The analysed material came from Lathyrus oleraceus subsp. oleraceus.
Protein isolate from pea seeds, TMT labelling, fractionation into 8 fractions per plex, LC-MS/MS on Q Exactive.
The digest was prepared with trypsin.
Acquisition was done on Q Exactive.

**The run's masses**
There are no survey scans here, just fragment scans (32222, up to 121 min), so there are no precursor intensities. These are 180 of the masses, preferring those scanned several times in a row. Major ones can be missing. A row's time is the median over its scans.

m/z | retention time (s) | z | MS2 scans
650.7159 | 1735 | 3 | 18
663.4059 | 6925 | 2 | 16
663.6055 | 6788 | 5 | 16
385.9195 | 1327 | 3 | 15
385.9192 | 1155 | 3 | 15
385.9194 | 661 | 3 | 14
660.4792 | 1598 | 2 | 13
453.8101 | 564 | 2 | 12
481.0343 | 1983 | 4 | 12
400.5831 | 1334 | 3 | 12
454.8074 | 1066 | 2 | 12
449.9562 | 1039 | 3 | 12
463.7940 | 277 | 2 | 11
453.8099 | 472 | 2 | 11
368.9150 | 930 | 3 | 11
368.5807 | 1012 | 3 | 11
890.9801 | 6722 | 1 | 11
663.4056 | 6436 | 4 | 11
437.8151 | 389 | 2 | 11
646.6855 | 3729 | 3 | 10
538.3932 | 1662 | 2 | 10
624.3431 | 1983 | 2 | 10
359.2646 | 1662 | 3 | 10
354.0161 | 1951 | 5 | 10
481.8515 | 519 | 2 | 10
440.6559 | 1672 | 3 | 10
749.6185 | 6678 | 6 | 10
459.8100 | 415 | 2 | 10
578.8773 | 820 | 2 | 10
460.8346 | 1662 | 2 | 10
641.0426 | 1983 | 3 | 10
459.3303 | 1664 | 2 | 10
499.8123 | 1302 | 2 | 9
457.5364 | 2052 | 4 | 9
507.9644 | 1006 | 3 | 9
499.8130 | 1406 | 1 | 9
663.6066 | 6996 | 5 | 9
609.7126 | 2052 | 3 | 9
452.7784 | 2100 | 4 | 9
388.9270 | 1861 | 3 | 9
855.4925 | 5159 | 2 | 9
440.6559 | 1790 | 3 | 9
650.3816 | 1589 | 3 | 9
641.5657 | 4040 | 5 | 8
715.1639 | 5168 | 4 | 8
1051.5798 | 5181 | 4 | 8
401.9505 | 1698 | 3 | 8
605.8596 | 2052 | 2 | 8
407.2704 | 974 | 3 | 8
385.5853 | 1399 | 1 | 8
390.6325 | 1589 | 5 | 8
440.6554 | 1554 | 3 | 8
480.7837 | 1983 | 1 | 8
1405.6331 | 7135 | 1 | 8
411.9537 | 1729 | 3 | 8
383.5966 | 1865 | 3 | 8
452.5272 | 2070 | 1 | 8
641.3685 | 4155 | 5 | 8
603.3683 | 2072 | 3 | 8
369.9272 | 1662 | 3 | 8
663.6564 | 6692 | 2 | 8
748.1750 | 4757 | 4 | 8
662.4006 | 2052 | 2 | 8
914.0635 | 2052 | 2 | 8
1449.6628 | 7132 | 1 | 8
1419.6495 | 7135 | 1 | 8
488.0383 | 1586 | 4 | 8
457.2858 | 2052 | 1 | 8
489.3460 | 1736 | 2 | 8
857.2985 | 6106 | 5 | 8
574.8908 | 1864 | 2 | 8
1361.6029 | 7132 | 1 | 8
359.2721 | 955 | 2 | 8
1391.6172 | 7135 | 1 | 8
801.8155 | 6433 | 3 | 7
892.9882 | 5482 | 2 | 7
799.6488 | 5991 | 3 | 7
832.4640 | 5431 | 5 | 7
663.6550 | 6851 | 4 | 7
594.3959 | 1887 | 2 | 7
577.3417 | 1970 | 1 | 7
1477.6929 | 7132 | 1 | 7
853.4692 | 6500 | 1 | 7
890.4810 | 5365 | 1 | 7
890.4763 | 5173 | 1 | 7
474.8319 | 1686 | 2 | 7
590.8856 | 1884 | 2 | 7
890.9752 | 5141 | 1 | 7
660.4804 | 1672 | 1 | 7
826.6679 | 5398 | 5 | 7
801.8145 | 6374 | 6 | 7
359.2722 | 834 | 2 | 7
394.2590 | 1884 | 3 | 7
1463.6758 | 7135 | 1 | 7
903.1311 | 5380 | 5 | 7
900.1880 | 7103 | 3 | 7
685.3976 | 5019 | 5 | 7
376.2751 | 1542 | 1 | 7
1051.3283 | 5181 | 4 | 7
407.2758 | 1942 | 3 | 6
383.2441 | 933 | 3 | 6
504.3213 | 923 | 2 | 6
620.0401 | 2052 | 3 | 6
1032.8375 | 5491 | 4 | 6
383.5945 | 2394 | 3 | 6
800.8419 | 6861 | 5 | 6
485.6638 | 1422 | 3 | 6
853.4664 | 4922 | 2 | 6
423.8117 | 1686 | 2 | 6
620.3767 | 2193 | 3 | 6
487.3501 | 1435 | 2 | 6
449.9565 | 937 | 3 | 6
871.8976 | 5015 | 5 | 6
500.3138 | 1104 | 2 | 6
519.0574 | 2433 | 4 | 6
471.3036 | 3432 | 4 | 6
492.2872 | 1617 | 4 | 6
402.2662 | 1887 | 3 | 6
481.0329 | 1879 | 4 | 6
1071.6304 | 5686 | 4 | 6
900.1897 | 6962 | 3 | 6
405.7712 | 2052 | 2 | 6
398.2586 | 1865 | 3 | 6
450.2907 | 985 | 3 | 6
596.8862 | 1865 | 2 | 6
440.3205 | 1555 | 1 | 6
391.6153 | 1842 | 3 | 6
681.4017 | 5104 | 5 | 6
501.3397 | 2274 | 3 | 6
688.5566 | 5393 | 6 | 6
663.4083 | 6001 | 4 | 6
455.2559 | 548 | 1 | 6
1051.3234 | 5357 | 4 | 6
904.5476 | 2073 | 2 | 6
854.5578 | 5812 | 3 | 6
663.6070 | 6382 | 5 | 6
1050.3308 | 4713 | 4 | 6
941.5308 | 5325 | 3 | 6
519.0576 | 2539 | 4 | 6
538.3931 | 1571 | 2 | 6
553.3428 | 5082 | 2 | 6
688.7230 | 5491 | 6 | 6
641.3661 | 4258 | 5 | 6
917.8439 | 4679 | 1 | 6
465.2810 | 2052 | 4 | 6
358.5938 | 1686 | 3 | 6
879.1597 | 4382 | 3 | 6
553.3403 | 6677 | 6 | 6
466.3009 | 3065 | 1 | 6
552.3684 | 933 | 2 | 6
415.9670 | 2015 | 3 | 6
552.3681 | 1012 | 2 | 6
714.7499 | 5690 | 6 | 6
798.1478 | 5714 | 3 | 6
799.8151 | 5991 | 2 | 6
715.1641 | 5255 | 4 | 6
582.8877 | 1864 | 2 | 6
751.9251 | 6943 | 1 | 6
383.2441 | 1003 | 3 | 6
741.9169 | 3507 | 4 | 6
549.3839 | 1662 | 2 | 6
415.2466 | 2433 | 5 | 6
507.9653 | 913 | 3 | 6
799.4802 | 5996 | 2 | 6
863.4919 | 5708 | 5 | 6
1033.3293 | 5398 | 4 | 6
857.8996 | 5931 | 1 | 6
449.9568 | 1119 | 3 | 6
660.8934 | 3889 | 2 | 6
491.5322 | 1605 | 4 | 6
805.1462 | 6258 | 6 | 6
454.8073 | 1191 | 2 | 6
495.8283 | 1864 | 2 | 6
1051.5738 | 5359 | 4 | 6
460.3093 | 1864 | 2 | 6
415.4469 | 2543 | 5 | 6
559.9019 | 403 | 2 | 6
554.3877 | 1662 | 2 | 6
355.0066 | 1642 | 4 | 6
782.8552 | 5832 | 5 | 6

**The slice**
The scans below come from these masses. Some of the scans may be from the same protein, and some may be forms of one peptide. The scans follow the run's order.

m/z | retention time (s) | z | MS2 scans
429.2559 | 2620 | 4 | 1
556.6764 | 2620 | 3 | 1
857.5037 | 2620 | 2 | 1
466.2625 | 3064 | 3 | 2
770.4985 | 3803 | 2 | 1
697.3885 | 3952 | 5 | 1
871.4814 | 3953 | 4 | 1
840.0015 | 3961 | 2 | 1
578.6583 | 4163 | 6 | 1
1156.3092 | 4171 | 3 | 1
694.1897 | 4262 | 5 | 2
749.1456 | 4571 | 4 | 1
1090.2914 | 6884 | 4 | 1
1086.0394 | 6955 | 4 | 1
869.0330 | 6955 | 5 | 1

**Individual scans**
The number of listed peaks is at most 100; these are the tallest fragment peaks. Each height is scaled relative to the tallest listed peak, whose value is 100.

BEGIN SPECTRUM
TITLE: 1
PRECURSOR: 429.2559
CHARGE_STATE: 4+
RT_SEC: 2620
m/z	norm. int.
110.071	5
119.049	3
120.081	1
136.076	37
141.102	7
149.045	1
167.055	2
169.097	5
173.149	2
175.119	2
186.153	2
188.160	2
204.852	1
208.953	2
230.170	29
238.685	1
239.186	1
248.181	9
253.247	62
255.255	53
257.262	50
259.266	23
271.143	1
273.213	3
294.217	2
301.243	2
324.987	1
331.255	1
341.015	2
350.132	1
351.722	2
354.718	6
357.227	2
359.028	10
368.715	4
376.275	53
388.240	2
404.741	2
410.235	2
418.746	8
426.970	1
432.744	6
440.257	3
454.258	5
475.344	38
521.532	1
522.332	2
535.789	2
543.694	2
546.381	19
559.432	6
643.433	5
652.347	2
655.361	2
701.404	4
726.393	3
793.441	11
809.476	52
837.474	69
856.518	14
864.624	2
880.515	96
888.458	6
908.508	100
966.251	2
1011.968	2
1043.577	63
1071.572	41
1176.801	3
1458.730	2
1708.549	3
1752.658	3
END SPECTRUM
Annotation: {"908.508": "b4", "880.515": "a4", "837.474": "b3", "1043.577": "a5", "376.275": "y1", "809.476": "a3", "1071.572": "b5", "475.344": "y2", "136.076": "imm(Y)", "230.170": "tag ion", "546.381": "y3", "141.102": "internal PA-CO", "559.432": "a1", "169.097": "internal PA", "643.433": "y4", "368.715": "b2++", "410.235": "b3-H2O++", "294.217": "b1++"}
Putative peptide: [+229.1629]-K[+229.1629]C[+45.9877]TAYPAVK[+229.1629] (90%)
Protein: Protein DJ-1 D (KIW84_054138, A0A9D4WV12)

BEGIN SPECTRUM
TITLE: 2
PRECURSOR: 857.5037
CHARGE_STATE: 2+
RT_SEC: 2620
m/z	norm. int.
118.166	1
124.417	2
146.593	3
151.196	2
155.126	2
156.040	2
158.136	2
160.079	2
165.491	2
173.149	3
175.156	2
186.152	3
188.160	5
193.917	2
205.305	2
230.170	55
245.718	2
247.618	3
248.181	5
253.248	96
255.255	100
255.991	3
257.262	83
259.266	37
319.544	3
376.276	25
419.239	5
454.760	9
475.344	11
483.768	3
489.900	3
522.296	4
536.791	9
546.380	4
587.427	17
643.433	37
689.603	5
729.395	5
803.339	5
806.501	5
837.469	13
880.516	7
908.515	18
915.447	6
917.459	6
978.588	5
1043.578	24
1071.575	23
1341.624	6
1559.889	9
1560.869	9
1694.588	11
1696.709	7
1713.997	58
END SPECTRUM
Same neutral mass as scan 1, in a different charge state and at about the same time. Recurring here: that scan's b3, b4, b5, y1, y2, y3 and y4.
Annotation: {"1713.997": "p", "230.170": "tag ion", "643.433": "y4", "376.276": "y1", "1043.578": "a5", "1071.575": "b5", "908.515": "b4", "587.427": "b1", "837.469": "b3", "475.344": "y2", "454.760": "b4++", "880.516": "a4", "806.501": "y5", "978.588": "y7", "546.380": "y3"}
Putative peptide: [+229.1629]-K[+229.1629]C[+45.9877]TAYPAVK[+229.1629] (90%)
Protein: Protein DJ-1 D (KIW84_054138, A0A9D4WV12)

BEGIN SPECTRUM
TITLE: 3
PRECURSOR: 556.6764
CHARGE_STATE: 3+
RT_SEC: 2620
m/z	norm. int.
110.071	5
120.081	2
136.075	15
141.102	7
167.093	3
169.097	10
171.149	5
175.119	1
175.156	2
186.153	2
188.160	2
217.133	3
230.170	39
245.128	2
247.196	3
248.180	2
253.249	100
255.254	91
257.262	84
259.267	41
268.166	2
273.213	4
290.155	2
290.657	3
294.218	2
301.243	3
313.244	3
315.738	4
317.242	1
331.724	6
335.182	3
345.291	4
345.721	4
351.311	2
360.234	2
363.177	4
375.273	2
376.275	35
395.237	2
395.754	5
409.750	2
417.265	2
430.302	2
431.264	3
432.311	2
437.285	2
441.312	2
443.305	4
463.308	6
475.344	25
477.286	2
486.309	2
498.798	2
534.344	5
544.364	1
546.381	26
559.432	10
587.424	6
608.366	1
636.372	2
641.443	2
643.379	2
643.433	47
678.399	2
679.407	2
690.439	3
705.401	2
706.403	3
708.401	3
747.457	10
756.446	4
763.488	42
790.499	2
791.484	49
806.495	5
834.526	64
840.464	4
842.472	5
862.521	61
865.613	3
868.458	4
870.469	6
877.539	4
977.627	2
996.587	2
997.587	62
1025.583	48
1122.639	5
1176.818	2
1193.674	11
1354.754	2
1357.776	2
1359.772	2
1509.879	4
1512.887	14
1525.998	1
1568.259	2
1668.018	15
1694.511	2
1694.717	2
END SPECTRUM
Compared with scan 2, the neutral mass is about 45.99 Da lighter. The peaks in common include that scan's b1, y1, y2, y3, y4 and y5. Shifted by that mass: scan 2's b3 to 791.484, b4 to 862.521, b5 to 1025.583.
Annotation: {"834.526": "a4", "997.587": "a5", "862.521": "b4", "791.484": "b3", "1025.583": "b5", "643.433": "y4", "763.488": "a3", "230.170": "tag ion", "376.275": "y1", "546.381": "y3", "475.344": "y2", "136.075": "imm(Y)", "1668.018": "p", "1193.674": "b7", "559.432": "a1", "587.424": "b1", "806.495": "y5", "1122.639": "b6", "345.721": "b2++", "877.539": "y6", "690.439": "b2", "294.218": "b1++", "268.166": "internal PAV", "395.237": "y5-NH3++"}
Putative peptide: [+229.1629]-K[+229.1629]CTAYPAVK[+229.1629] (90%)
Protein: Protein DJ-1 D (KIW84_054138, A0A9D4WV12)

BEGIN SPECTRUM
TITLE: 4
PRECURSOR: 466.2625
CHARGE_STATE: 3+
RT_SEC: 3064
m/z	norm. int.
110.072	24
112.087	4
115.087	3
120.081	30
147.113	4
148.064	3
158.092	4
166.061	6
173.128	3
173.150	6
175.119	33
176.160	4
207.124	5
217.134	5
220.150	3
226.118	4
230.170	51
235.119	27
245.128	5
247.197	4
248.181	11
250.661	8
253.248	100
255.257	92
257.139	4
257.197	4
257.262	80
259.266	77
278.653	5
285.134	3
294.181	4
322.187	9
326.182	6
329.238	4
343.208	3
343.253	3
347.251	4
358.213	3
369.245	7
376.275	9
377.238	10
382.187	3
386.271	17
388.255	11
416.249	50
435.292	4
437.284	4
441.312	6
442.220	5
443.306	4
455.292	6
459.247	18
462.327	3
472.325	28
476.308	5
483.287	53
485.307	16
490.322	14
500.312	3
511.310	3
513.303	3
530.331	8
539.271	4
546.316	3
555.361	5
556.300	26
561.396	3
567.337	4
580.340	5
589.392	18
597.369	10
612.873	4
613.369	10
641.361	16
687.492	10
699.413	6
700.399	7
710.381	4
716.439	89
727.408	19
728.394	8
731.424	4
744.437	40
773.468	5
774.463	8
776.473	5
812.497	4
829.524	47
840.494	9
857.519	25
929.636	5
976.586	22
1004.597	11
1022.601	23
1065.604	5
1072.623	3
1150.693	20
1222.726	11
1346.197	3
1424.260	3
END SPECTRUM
Annotation: {"230.170": "tag ion", "416.249": "b1", "175.119": "y1", "120.081": "imm(F)", "556.300": "y4", "110.072": "imm(H)", "459.247": "y3", "641.361": "b3", "485.307": "a2", "388.255": "a1", "613.369": "a3", "322.187": "y2", "728.394": "b4", "700.399": "a4", "442.220": "y3-NH3", "278.653": "y4++", "710.381": "b4-H2O", "158.092": "y1-NH3", "539.271": "y4-NH3", "112.087": "imm(R-NH3)", "513.303": "b2"}
Putative peptide: [TMT6plex]-WPQSLPHFR (99%)
Protein: Fe2OG dioxygenase domain-containing protein (KIW84_022180, A0A9D4YFN7)

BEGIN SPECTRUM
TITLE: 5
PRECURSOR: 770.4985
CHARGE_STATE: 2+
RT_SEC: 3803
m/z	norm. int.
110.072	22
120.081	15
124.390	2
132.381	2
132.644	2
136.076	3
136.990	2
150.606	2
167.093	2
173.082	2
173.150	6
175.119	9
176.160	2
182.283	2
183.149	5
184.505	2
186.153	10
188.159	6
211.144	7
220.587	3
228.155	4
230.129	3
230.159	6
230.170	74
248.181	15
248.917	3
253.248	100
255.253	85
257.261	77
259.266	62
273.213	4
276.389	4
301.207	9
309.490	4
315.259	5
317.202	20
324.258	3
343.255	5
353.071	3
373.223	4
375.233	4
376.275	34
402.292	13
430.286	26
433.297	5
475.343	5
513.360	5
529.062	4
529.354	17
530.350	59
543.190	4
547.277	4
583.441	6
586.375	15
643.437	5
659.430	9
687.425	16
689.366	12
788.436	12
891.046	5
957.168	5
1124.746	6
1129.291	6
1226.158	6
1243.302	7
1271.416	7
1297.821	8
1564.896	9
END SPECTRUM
Annotation: {"230.170": "tag ion", "530.350": "y3", "376.275": "y1", "430.286": "b2", "317.202": "b1", "529.354": "b3", "687.425": "b5", "586.375": "b4", "402.292": "a2", "659.430": "a5", "643.437": "y4", "433.297": "y2"}
Putative peptide: [TMT6plex]-SLVGTPLIPGK[TMT6plex] (99%)
Protein: glucan endo-1,3-beta-D-glucosidase (KIW84_050188, A0A9D5AC29)

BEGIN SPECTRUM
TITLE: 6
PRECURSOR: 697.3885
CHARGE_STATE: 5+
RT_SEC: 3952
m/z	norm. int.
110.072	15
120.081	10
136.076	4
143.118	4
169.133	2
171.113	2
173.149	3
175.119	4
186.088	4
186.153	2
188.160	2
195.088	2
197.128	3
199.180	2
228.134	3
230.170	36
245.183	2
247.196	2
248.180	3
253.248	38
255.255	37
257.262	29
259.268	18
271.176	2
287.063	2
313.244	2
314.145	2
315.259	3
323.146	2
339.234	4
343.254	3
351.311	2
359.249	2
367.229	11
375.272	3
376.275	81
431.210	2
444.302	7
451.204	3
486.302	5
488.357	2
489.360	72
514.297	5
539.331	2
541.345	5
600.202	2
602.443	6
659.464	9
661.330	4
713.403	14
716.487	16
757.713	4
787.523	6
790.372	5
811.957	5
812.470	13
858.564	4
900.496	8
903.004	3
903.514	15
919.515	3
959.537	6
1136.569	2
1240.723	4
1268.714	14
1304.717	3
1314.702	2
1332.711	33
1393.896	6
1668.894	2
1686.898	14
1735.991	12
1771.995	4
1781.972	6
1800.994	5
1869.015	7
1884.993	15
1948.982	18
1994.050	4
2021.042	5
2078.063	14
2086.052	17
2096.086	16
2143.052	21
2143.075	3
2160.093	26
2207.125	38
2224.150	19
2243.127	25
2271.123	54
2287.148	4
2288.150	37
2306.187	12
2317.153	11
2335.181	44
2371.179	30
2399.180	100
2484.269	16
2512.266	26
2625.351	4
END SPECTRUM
Annotation: {"2399.180": "b17", "376.275": "y1", "489.360": "y2", "2271.123": "b16", "2335.181": "b17-CH4SO", "2207.125": "b16-CH4SO", "230.170": "tag ion", "1332.711": "b7", "2371.179": "a17", "2512.266": "b18", "2243.127": "a16", "1948.982": "b13", "2086.052": "b14", "2484.269": "a18", "716.487": "y5", "110.072": "imm(H)", "1884.993": "b13-CH4SO", "1268.714": "b7-CH4SO", "1686.898": "b11", "1735.991": "b12-CH4SO", "367.229": "b1", "120.081": "imm(F)", "659.464": "y4", "900.496": "b12++", "1781.972": "b12-H2O", "602.443": "y3", "787.523": "y6", "486.302": "a2", "790.372": "b4", "514.297": "b2", "143.118": "internal VA-CO", "757.713": "b16+++", "339.234": "a1", "858.564": "y7", "2625.351": "b19", "186.088": "internal AN", "661.330": "b3", "197.128": "internal PV", "1304.717": "a7", "451.204": "internal HGQQ", "228.134": "internal GGL", "2143.075": "b15", "287.063": "internal C[+45.9877]H", "195.088": "internal HG", "314.145": "internal GQQ", "1668.894": "b11-H2O", "323.146": "internal HGQ", "245.183": "y2++", "359.249": "y1-NH3", "169.133": "internal PV-CO", "431.210": "b5++", "1314.702": "b7-H2O", "171.113": "internal VA"}
Putative peptide: [+229.1629]-HFM[+15.9949]EANK[+229.1629]PVASIC[+45.9877]HGQQILAAGGLLK[+229.1629] (90%)
Protein: Protein DJ-1 D (KIW84_054138, A0A9D4WV12)

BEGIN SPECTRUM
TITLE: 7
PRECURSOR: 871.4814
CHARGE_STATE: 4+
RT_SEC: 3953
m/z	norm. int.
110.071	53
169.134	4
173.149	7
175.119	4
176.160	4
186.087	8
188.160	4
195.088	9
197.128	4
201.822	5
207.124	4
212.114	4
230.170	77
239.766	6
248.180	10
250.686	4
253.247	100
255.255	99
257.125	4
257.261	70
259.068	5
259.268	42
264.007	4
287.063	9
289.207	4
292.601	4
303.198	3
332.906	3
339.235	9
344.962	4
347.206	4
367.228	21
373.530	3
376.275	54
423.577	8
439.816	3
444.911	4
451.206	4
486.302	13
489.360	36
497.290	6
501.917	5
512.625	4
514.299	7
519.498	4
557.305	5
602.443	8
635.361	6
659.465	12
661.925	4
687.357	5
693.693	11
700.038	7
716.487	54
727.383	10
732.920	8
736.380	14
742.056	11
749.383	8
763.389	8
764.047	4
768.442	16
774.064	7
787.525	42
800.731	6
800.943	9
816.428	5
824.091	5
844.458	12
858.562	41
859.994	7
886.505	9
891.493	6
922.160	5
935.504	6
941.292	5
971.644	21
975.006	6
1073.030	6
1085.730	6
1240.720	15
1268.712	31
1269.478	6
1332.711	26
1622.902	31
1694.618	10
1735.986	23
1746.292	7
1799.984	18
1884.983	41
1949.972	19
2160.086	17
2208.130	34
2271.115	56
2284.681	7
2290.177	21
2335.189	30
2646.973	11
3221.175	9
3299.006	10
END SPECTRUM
The same neutral mass as scan 6, at another charge and at about the same time. The peaks in common include that scan's b16, y1, y2, y3, y4, y5, y6 and y7.
Annotation: {"230.170": "tag ion", "2271.115": "b16", "716.487": "y5", "376.275": "y1", "110.071": "imm(H)", "787.525": "y6", "858.562": "y7", "1884.983": "b13-CH4SO", "489.360": "y2", "1622.902": "b11-CH4SO", "1268.712": "b7-CH4SO", "2335.189": "b17-CH4SO", "1332.711": "b7", "1735.986": "b12-CH4SO", "367.228": "b1", "971.644": "y8", "1799.984": "b12", "486.302": "a2", "659.465": "y4", "339.235": "a1", "186.087": "internal AGG", "602.443": "y3", "514.299": "b2", "891.493": "b12-H2O++", "444.911": "b7+++", "257.125": "internal AAGG", "451.206": "internal HGQQ"}
Putative peptide: [+229.1629]-HFM[+15.9949]EANK[+229.1629]PVASIC[+45.9877]HGQQILAAGGLLK[+229.1629] (90%)
Protein: Protein DJ-1 D (KIW84_054138, A0A9D4WV12)

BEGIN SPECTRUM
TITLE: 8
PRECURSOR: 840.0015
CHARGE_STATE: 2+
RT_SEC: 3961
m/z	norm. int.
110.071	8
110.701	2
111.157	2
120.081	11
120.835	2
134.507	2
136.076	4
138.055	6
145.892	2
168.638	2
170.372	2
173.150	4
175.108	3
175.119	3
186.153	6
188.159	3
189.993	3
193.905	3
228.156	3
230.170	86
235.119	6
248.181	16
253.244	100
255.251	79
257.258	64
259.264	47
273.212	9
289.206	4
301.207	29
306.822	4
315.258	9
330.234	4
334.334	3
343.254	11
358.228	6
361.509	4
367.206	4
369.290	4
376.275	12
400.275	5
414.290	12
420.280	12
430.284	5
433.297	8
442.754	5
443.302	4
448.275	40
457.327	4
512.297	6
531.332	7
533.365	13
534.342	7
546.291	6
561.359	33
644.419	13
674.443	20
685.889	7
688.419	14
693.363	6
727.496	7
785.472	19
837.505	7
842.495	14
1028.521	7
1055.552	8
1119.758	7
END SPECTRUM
Annotation: {"230.170": "tag ion", "448.275": "b2", "561.359": "b3", "301.207": "b1", "674.443": "b4", "785.472": "y6", "688.419": "y5", "842.495": "y7", "533.365": "a3", "376.275": "y1", "420.280": "a2", "120.081": "imm(F)", "273.212": "a1", "433.297": "y2", "837.505": "b5", "534.342": "y3", "136.076": "imm(Y)"}
Putative peptide: [TMT6plex]-AFLLYGPPGTGK[TMT6plex] (99%)
Protein: Protein SUPPRESSOR OF K(+) TRANSPORT GROWTH DEFT 1 (KIW84_057191, A0A9D4X0B8)

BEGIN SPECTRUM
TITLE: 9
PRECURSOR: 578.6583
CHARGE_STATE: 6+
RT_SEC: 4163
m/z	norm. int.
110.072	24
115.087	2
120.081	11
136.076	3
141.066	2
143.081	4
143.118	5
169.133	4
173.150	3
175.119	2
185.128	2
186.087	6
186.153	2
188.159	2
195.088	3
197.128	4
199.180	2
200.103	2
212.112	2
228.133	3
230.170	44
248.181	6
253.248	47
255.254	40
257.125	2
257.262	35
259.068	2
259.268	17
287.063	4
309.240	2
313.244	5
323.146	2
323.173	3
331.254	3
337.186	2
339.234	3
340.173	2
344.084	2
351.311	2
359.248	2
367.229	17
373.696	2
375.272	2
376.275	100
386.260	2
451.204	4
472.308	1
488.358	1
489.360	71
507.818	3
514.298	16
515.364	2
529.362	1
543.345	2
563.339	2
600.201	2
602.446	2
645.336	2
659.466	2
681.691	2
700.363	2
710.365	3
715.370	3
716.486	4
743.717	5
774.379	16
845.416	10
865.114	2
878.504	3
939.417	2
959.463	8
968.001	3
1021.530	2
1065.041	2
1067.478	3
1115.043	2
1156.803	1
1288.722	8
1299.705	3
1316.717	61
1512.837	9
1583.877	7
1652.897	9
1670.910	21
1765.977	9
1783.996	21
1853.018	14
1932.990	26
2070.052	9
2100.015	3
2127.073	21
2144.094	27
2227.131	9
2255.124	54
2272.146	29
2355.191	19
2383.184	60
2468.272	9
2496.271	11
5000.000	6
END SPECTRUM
Compared with scan 7, this peptide measures about 15.99 Da lighter. The peaks in common include that scan's b1, b2, y1, y2, y3, y4 and y5. Shifted by that mass: scan 7's b7 to 1316.717, b12 to 1783.996, b16 to 2255.124.
Annotation: {"376.275": "y1", "489.360": "y2", "1316.717": "b7", "2383.184": "b17", "2255.124": "b16", "230.170": "tag ion", "1932.990": "b13", "110.072": "imm(H)", "2127.073": "b15", "1670.910": "b11", "1783.996": "b12", "2355.191": "a17", "367.229": "b1", "514.298": "b2", "774.379": "b4", "120.081": "imm(F)", "2496.271": "b18", "845.416": "b5", "2070.052": "b14", "2227.131": "a16", "1512.837": "b9", "1652.897": "b11-H2O", "1765.977": "b12-H2O", "2468.272": "a18", "1288.722": "a7", "959.463": "b6", "1583.877": "b10", "186.087": "internal AN", "143.081": "internal AA", "169.133": "internal PV-CO", "716.486": "y5", "451.204": "internal HGQQ", "197.128": "internal PV", "287.063": "internal C[+45.9877]H", "339.234": "a1", "195.088": "internal HG", "323.173": "b3++", "228.133": "internal GGL", "359.248": "y1-NH3", "602.446": "y3", "659.466": "y4", "645.336": "b3", "200.103": "internal AAG", "115.087": "internal AA-CO", "543.345": "internal ANK[+229.1629]", "323.146": "internal HGQ", "344.084": "internal C[+45.9877]HG", "259.068": "internal C[+45.9877]H-CO", "257.125": "internal QQ", "185.128": "internal LA", "472.308": "internal NK[+229.1629]"}
Putative peptide: [+229.1629]-HFMEANK[+229.1629]PVASIC[+45.9877]HGQQILAAGGLLK[+229.1629] (90%)
Protein: Protein DJ-1 D (KIW84_054138, A0A9D4WV12)

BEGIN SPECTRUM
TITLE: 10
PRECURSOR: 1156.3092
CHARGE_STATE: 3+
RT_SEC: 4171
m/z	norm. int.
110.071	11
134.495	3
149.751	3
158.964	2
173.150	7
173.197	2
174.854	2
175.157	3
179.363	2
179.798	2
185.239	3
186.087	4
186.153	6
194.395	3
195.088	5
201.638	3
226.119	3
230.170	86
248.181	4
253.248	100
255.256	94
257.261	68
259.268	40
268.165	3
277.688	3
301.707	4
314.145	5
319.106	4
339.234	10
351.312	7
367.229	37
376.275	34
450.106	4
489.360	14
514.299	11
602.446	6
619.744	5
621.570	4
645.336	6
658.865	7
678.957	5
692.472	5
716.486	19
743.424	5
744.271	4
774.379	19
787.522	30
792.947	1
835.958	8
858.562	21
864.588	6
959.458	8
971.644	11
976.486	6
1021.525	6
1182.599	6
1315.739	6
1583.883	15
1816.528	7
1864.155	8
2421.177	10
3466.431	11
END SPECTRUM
The same neutral mass as scan 9, in a different charge state and at about the same time. Shared peaks include that scan's b3, b4, b6, b10, y1, y2, y3 and y5.
Annotation: {"230.170": "tag ion", "367.229": "b1", "376.275": "y1", "787.522": "y6", "858.562": "y7", "774.379": "b4", "716.486": "y5", "1583.883": "b10", "489.360": "y2", "514.299": "b2", "971.644": "y8", "110.071": "imm(H)", "339.234": "a1", "959.458": "b6", "835.958": "b11++", "658.865": "b7++", "645.336": "b3", "602.446": "y3", "314.145": "internal GQQ", "186.087": "internal AGG", "268.165": "internal PVA"}
Putative peptide: [+229.1629]-HFMEANK[+229.1629]PVASIC[+45.9877]HGQQILAAGGLLK[+229.1629] (90%)
Protein: Protein DJ-1 D (KIW84_054138, A0A9D4WV12)

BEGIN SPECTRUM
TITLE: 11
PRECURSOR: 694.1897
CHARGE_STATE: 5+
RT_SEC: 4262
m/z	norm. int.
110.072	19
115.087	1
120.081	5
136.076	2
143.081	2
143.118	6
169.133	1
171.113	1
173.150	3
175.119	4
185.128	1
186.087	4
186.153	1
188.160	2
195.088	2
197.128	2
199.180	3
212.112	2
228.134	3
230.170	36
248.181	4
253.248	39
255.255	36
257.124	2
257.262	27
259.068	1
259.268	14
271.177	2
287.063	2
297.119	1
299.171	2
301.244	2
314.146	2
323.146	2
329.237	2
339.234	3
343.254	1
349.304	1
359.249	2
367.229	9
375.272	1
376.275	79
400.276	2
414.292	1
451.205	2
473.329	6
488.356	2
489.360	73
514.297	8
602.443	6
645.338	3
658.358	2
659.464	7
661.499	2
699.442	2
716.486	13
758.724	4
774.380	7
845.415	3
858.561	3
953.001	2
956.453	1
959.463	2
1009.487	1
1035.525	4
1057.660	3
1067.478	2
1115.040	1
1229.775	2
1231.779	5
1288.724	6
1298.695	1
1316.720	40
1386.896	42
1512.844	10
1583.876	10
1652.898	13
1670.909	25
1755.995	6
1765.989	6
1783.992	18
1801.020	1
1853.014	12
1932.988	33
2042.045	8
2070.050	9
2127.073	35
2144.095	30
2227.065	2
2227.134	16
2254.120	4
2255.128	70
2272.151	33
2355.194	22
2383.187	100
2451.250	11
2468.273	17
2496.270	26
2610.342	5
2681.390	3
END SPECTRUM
Same neutral mass as scan 9, in a different charge state, but 2 min later. Recurring here: that scan's b16, b17, b18, y1, y2, y3, y4 and y5.
Annotation: {"2383.187": "b17", "376.275": "y1", "489.360": "y2", "2255.128": "b16", "1316.720": "b7", "230.170": "tag ion", "2127.073": "b15", "1932.988": "b13", "2496.270": "b18", "1670.909": "b11", "2355.194": "a17", "110.072": "imm(H)", "1783.992": "b12", "2468.273": "a18", "2227.134": "a16", "1652.898": "b11-H2O", "716.486": "y5", "1583.876": "b10", "1512.844": "b9", "367.229": "b1", "2070.050": "b14", "2042.045": "a14", "514.297": "b2", "774.380": "b4", "659.464": "y4", "1765.989": "b12-H2O", "1755.995": "a12", "1288.724": "a7", "602.443": "y3", "143.118": "internal VA-CO", "120.081": "imm(F)", "186.087": "internal AN", "1035.525": "b14++", "858.561": "y7", "845.415": "b5", "645.338": "b3", "228.134": "internal GGL", "339.234": "a1", "314.146": "internal GQQ", "195.088": "internal HG", "323.146": "internal HGQ", "287.063": "internal C[+45.9877]H", "959.463": "b6", "451.205": "internal HGQQ", "143.081": "internal AA", "699.442": "y12++", "257.124": "internal QQ", "299.171": "internal AGGL", "359.249": "y1-NH3", "197.128": "internal PV", "185.128": "internal LA", "259.068": "internal C[+45.9877]H-CO", "115.087": "internal AA-CO", "171.113": "internal VA", "169.133": "internal PV-CO"}
Putative peptide: [+229.1629]-HFMEANK[+229.1629]PVASIC[+45.9877]HGQQILAAGGLLK[+229.1629] (90%)
Protein: Protein DJ-1 D (KIW84_054138, A0A9D4WV12)

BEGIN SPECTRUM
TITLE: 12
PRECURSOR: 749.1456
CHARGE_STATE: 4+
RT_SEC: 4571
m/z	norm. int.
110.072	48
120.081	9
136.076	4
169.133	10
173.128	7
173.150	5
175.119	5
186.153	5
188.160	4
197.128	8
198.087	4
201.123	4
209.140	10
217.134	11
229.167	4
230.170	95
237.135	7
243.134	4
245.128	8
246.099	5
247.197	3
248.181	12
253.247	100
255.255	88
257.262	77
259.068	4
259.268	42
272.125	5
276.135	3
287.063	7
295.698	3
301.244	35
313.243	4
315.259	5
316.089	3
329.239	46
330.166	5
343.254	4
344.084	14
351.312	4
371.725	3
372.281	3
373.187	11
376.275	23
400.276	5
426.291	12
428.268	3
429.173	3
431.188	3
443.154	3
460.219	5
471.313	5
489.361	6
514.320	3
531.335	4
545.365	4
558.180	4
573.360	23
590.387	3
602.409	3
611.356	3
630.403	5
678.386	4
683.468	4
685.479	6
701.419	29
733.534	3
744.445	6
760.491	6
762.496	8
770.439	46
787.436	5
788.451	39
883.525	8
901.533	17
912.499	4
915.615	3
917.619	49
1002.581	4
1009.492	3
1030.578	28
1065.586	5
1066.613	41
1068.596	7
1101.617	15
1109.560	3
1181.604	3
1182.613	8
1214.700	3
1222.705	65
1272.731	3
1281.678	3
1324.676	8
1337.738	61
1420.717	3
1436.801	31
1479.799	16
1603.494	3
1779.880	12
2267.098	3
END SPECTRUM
Annotation: {"230.170": "tag ion", "1222.705": "y7", "1337.738": "y8", "917.619": "y4", "110.072": "imm(H)", "329.239": "b1", "770.439": "b5-H2O", "1066.613": "y5", "788.451": "b5", "301.244": "a1", "1436.801": "y9", "701.419": "b4", "1030.578": "b7", "573.360": "b3", "376.275": "y1", "901.533": "b6", "1101.617": "b8", "344.084": "internal GC[+45.9877]H", "426.291": "b2", "1779.880": "y12", "373.187": "internal PFQ", "217.134": "internal PF-CO", "209.140": "internal HV-CO", "120.081": "imm(F)", "245.128": "internal PF", "883.525": "b6-H2O", "287.063": "internal C[+45.9877]H", "237.135": "internal HV", "173.128": "internal SL-CO", "272.125": "internal VDG", "460.219": "internal PFQS", "330.166": "internal SLE", "787.436": "y10++", "1002.581": "a7", "201.123": "internal SL", "243.134": "internal LE", "545.365": "a3", "259.068": "internal C[+45.9877]H-CO", "276.135": "internal FQ", "443.154": "internal GC[+45.9877]HV", "1214.700": "b9", "1420.717": "b11", "733.534": "y2"}
Putative peptide: [+229.1629]-VPFQSLEALGC[+45.9877]HVDGVC[+45.9877]PSK[+229.1629]K[+229.1629] (90%)
Protein: Protein DJ-1 D (KIW84_054138, A0A9D4WV12)

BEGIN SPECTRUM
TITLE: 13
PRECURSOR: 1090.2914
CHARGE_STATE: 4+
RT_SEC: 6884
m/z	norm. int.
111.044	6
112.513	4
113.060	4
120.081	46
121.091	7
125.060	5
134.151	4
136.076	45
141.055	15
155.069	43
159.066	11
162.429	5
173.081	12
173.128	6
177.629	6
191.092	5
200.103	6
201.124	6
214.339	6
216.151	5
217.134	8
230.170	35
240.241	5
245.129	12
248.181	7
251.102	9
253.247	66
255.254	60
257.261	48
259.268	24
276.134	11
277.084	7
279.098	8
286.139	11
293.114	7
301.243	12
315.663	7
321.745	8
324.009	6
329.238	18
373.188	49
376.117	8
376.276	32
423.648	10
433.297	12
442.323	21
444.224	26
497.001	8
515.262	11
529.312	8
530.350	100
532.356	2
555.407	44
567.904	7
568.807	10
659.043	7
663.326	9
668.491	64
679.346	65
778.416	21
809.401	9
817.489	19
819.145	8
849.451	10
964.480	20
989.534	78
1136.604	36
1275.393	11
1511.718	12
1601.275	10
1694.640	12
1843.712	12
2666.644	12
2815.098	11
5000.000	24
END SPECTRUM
Annotation: {"530.350": "y3", "989.534": "b7", "679.346": "y4", "668.491": "b4", "373.188": "internal PFQ", "120.081": "imm(F)", "136.076": "imm(Y)", "555.407": "b3", "1136.604": "b8", "230.170": "tag ion", "376.276": "y1", "444.224": "internal PFQA", "442.323": "b2", "778.416": "y5", "964.480": "y7", "817.489": "b5", "329.238": "b1", "433.297": "y2", "1511.718": "b11", "301.243": "a1", "245.129": "internal PF", "286.139": "internal VDA", "276.134": "internal FQ", "849.451": "y6", "251.102": "internal DY-CO", "217.134": "internal PF-CO", "279.098": "internal DY", "376.117": "internal MED", "293.114": "internal YE", "201.124": "internal TV", "173.128": "internal TV-CO", "200.103": "internal QA"}
Putative peptide: [+229.1629]-VLLLC[+45.9877]GDFMEDYEAM[+15.9949]VPFQALQAFGITVDAVC[+45.9877]PGK[+229.1629] selected as M+1 (70%); or [+229.1629]-VLLLC[+45.9877]GDFMEDYEAMVP[+15.9949]FQALQAFGITVDAVC[+45.9877]PGK[+229.1629] selected as M+1 (15%)
Protein: Protein DJ-1 D (KIW84_054138, A0A9D4WV12)

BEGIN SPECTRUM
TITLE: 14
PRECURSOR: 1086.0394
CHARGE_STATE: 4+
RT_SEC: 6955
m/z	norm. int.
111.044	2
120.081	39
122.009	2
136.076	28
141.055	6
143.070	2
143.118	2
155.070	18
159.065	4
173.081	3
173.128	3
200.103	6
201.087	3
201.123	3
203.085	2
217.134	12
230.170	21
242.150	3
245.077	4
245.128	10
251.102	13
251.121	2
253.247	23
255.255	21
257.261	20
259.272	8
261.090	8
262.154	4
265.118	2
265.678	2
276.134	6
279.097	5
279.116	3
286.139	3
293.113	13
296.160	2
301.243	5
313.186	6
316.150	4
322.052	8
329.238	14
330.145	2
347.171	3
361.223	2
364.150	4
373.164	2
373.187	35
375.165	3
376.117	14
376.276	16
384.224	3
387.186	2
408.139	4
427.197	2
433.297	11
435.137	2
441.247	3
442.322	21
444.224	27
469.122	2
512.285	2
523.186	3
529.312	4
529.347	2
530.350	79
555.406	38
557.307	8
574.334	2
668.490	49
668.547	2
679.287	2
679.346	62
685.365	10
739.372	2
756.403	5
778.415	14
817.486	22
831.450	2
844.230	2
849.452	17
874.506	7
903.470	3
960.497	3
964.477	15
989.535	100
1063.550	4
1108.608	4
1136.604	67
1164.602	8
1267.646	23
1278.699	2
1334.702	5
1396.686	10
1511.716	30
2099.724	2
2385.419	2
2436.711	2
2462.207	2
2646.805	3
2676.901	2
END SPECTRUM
Annotation: {"989.535": "b7", "530.350": "y3", "1136.604": "b8", "679.346": "y4", "668.490": "b4", "120.081": "imm(F)", "555.406": "b3", "373.187": "internal PFQ", "1511.716": "b11", "136.076": "imm(Y)", "444.224": "internal PFQA", "1267.646": "b9", "817.486": "b5", "442.322": "b2", "230.170": "tag ion", "849.452": "y6", "376.276": "y1", "964.477": "y7", "778.415": "y5", "329.238": "b1", "376.117": "internal MED", "293.113": "internal YE", "251.102": "internal DY-CO", "217.134": "internal PF-CO", "433.297": "y2", "245.128": "internal PF", "685.365": "internal PFQALQ", "1396.686": "b10", "557.307": "internal PFQAL", "1164.602": "y9", "261.090": "internal ME", "322.052": "internal C[+45.9877]GD", "874.506": "b6", "200.103": "internal QA", "276.134": "internal FQ", "313.186": "internal QAL", "279.097": "internal DY", "1334.702": "y11", "301.243": "a1", "1108.608": "a8", "364.150": "internal YEA", "408.139": "internal EDY", "316.150": "internal TVD", "1063.550": "y8", "245.077": "internal ED", "201.123": "internal TV", "201.087": "internal EA", "347.171": "internal FQA", "173.128": "internal TV-CO", "384.224": "internal ALQA", "242.150": "internal LQ", "441.247": "internal QALQ", "523.186": "internal DFME", "279.116": "internal FM", "286.139": "internal VDA", "435.137": "internal LC[+45.9877]GD", "265.118": "internal YE-CO", "387.186": "internal TVDA", "251.121": "internal FM-CO", "265.678": "y3++", "469.122": "internal C[+45.9877]GDF", "203.085": "internal AM"}
Putative peptide: [+229.1629]-VLLLC[+45.9877]GDFMEDYEAMVPFQALQAFGITVDAVC[+45.9877]PGK[+229.1629] (90%)
Protein: Protein DJ-1 D (KIW84_054138, A0A9D4WV12)

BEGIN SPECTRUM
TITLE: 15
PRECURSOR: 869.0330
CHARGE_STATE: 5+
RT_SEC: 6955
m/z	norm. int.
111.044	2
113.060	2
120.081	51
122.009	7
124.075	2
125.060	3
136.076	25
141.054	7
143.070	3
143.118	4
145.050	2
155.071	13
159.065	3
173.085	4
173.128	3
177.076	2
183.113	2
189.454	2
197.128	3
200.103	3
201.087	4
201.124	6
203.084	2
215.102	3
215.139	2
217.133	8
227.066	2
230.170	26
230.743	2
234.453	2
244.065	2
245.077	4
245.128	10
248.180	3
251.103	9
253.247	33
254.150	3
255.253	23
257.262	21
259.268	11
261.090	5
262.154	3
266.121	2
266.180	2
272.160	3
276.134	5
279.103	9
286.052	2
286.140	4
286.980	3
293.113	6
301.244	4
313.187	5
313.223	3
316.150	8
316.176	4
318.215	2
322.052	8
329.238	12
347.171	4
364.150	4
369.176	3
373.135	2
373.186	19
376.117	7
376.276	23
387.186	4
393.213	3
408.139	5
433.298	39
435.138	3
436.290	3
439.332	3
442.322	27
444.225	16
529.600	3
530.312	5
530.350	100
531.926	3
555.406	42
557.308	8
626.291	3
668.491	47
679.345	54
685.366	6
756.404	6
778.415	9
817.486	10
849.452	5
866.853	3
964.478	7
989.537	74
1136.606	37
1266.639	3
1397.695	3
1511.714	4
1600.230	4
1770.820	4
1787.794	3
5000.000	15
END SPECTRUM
The same neutral mass as scan 14, in a different charge state and at about the same time. The peaks in common include that scan's b11, y1, y2, y3, y4, y5, y6 and y7.
Annotation: {"530.350": "y3", "989.537": "b7", "679.345": "y4", "120.081": "imm(F)", "668.491": "b4", "555.406": "b3", "433.298": "y2", "1136.606": "b8", "442.322": "b2", "230.170": "tag ion", "136.076": "imm(Y)", "376.276": "y1", "373.186": "internal PFQ", "444.225": "internal PFQA", "329.238": "b1", "817.486": "b5", "245.128": "internal PF", "778.415": "y5", "557.308": "internal PFQAL", "322.052": "internal C[+45.9877]GD", "316.150": "internal TVD", "217.133": "internal PF-CO", "376.117": "internal MED", "964.478": "y7", "293.113": "internal YE", "201.124": "internal TV", "685.366": "internal PFQALQ", "408.139": "internal EDY", "261.090": "internal ME", "313.187": "internal QAL", "276.134": "internal FQ", "849.452": "y6", "1511.714": "b11", "347.171": "internal FQA", "201.087": "internal EA", "245.077": "internal ED", "286.140": "internal VDA", "301.244": "a1", "364.150": "internal YEA", "387.186": "internal TVDA", "197.128": "internal VP", "215.102": "internal VD", "200.103": "internal QA", "435.138": "internal LC[+45.9877]GD", "254.150": "internal GIT-H2O", "173.128": "internal TV-CO", "272.160": "internal GIT", "227.066": "internal ED-H2O", "203.084": "internal AM", "215.139": "internal IT", "183.113": "internal TV-H2O"}
Putative peptide: [+229.1629]-VLLLC[+45.9877]GDFMEDYEAMVPFQALQAFGITVDAVC[+45.9877]PGK[+229.1629] (90%)
Protein: Protein DJ-1 D (KIW84_054138, A0A9D4WV12)

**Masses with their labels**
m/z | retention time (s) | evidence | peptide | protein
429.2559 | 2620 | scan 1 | [+229.1629]-K[+229.1629]C[+45.9877]TAYPAVK[+229.1629] | Protein DJ-1 D (A0A9D4WV12)
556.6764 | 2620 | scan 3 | [+229.1629]-K[+229.1629]CTAYPAVK[+229.1629] | Protein DJ-1 D (A0A9D4WV12)
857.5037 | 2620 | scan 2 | [+229.1629]-K[+229.1629]C[+45.9877]TAYPAVK[+229.1629] | Protein DJ-1 D (A0A9D4WV12)
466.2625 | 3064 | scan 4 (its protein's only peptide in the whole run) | [TMT6plex]-WPQSLPHFR | Fe2OG dioxygenase domain-containing protein (A0A9D4YFN7) (rests on one peptide)
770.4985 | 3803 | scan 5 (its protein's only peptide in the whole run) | [TMT6plex]-SLVGTPLIPGK[TMT6plex] | glucan endo-1,3-beta-D-glucosidase (A0A9D5AC29) (rests on one peptide)
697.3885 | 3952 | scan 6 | [+229.1629]-HFM[+15.9949]EANK[+229.1629]PVASIC[+45.9877]HGQQILAAGGLLK[+229.1629] | Protein DJ-1 D (A0A9D4WV12)
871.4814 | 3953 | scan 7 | [+229.1629]-HFM[+15.9949]EANK[+229.1629]PVASIC[+45.9877]HGQQILAAGGLLK[+229.1629] | Protein DJ-1 D (A0A9D4WV12)
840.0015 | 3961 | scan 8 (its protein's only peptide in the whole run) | [TMT6plex]-AFLLYGPPGTGK[TMT6plex] | Protein SUPPRESSOR OF K(+) TRANSPORT GROWTH DEFT 1 (A0A9D4X0B8) (rests on one peptide)
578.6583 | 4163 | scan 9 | [+229.1629]-HFMEANK[+229.1629]PVASIC[+45.9877]HGQQILAAGGLLK[+229.1629] | Protein DJ-1 D (A0A9D4WV12)
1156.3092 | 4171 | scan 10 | [+229.1629]-HFMEANK[+229.1629]PVASIC[+45.9877]HGQQILAAGGLLK[+229.1629] | Protein DJ-1 D (A0A9D4WV12)
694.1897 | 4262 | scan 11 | [+229.1629]-HFMEANK[+229.1629]PVASIC[+45.9877]HGQQILAAGGLLK[+229.1629] | Protein DJ-1 D (A0A9D4WV12)
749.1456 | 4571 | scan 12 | [+229.1629]-VPFQSLEALGC[+45.9877]HVDGVC[+45.9877]PSK[+229.1629]K[+229.1629] | Protein DJ-1 D (A0A9D4WV12)
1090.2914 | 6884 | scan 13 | [+229.1629]-VLLLC[+45.9877]GDFMEDYEAM[+15.9949]VPFQALQAFGITVDAVC[+45.9877]PGK[+229.1629] selected as M+1 (site uncertain) | Protein DJ-1 D (A0A9D4WV12)
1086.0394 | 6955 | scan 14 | [+229.1629]-VLLLC[+45.9877]GDFMEDYEAMVPFQALQAFGITVDAVC[+45.9877]PGK[+229.1629] | Protein DJ-1 D (A0A9D4WV12)
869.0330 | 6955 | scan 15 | [+229.1629]-VLLLC[+45.9877]GDFMEDYEAMVPFQALQAFGITVDAVC[+45.9877]PGK[+229.1629] | Protein DJ-1 D (A0A9D4WV12)

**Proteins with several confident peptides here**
- Scans 1, 2, 3, 6, 7, 9, 10, 11, 12, 13, 14 and 15: 4 peptides of Protein DJ-1 D (KIW84_054138, A0A9D4WV12). These scans cover residues 6-40, 214-234, 300-325 and 328-336 of its 387 residues.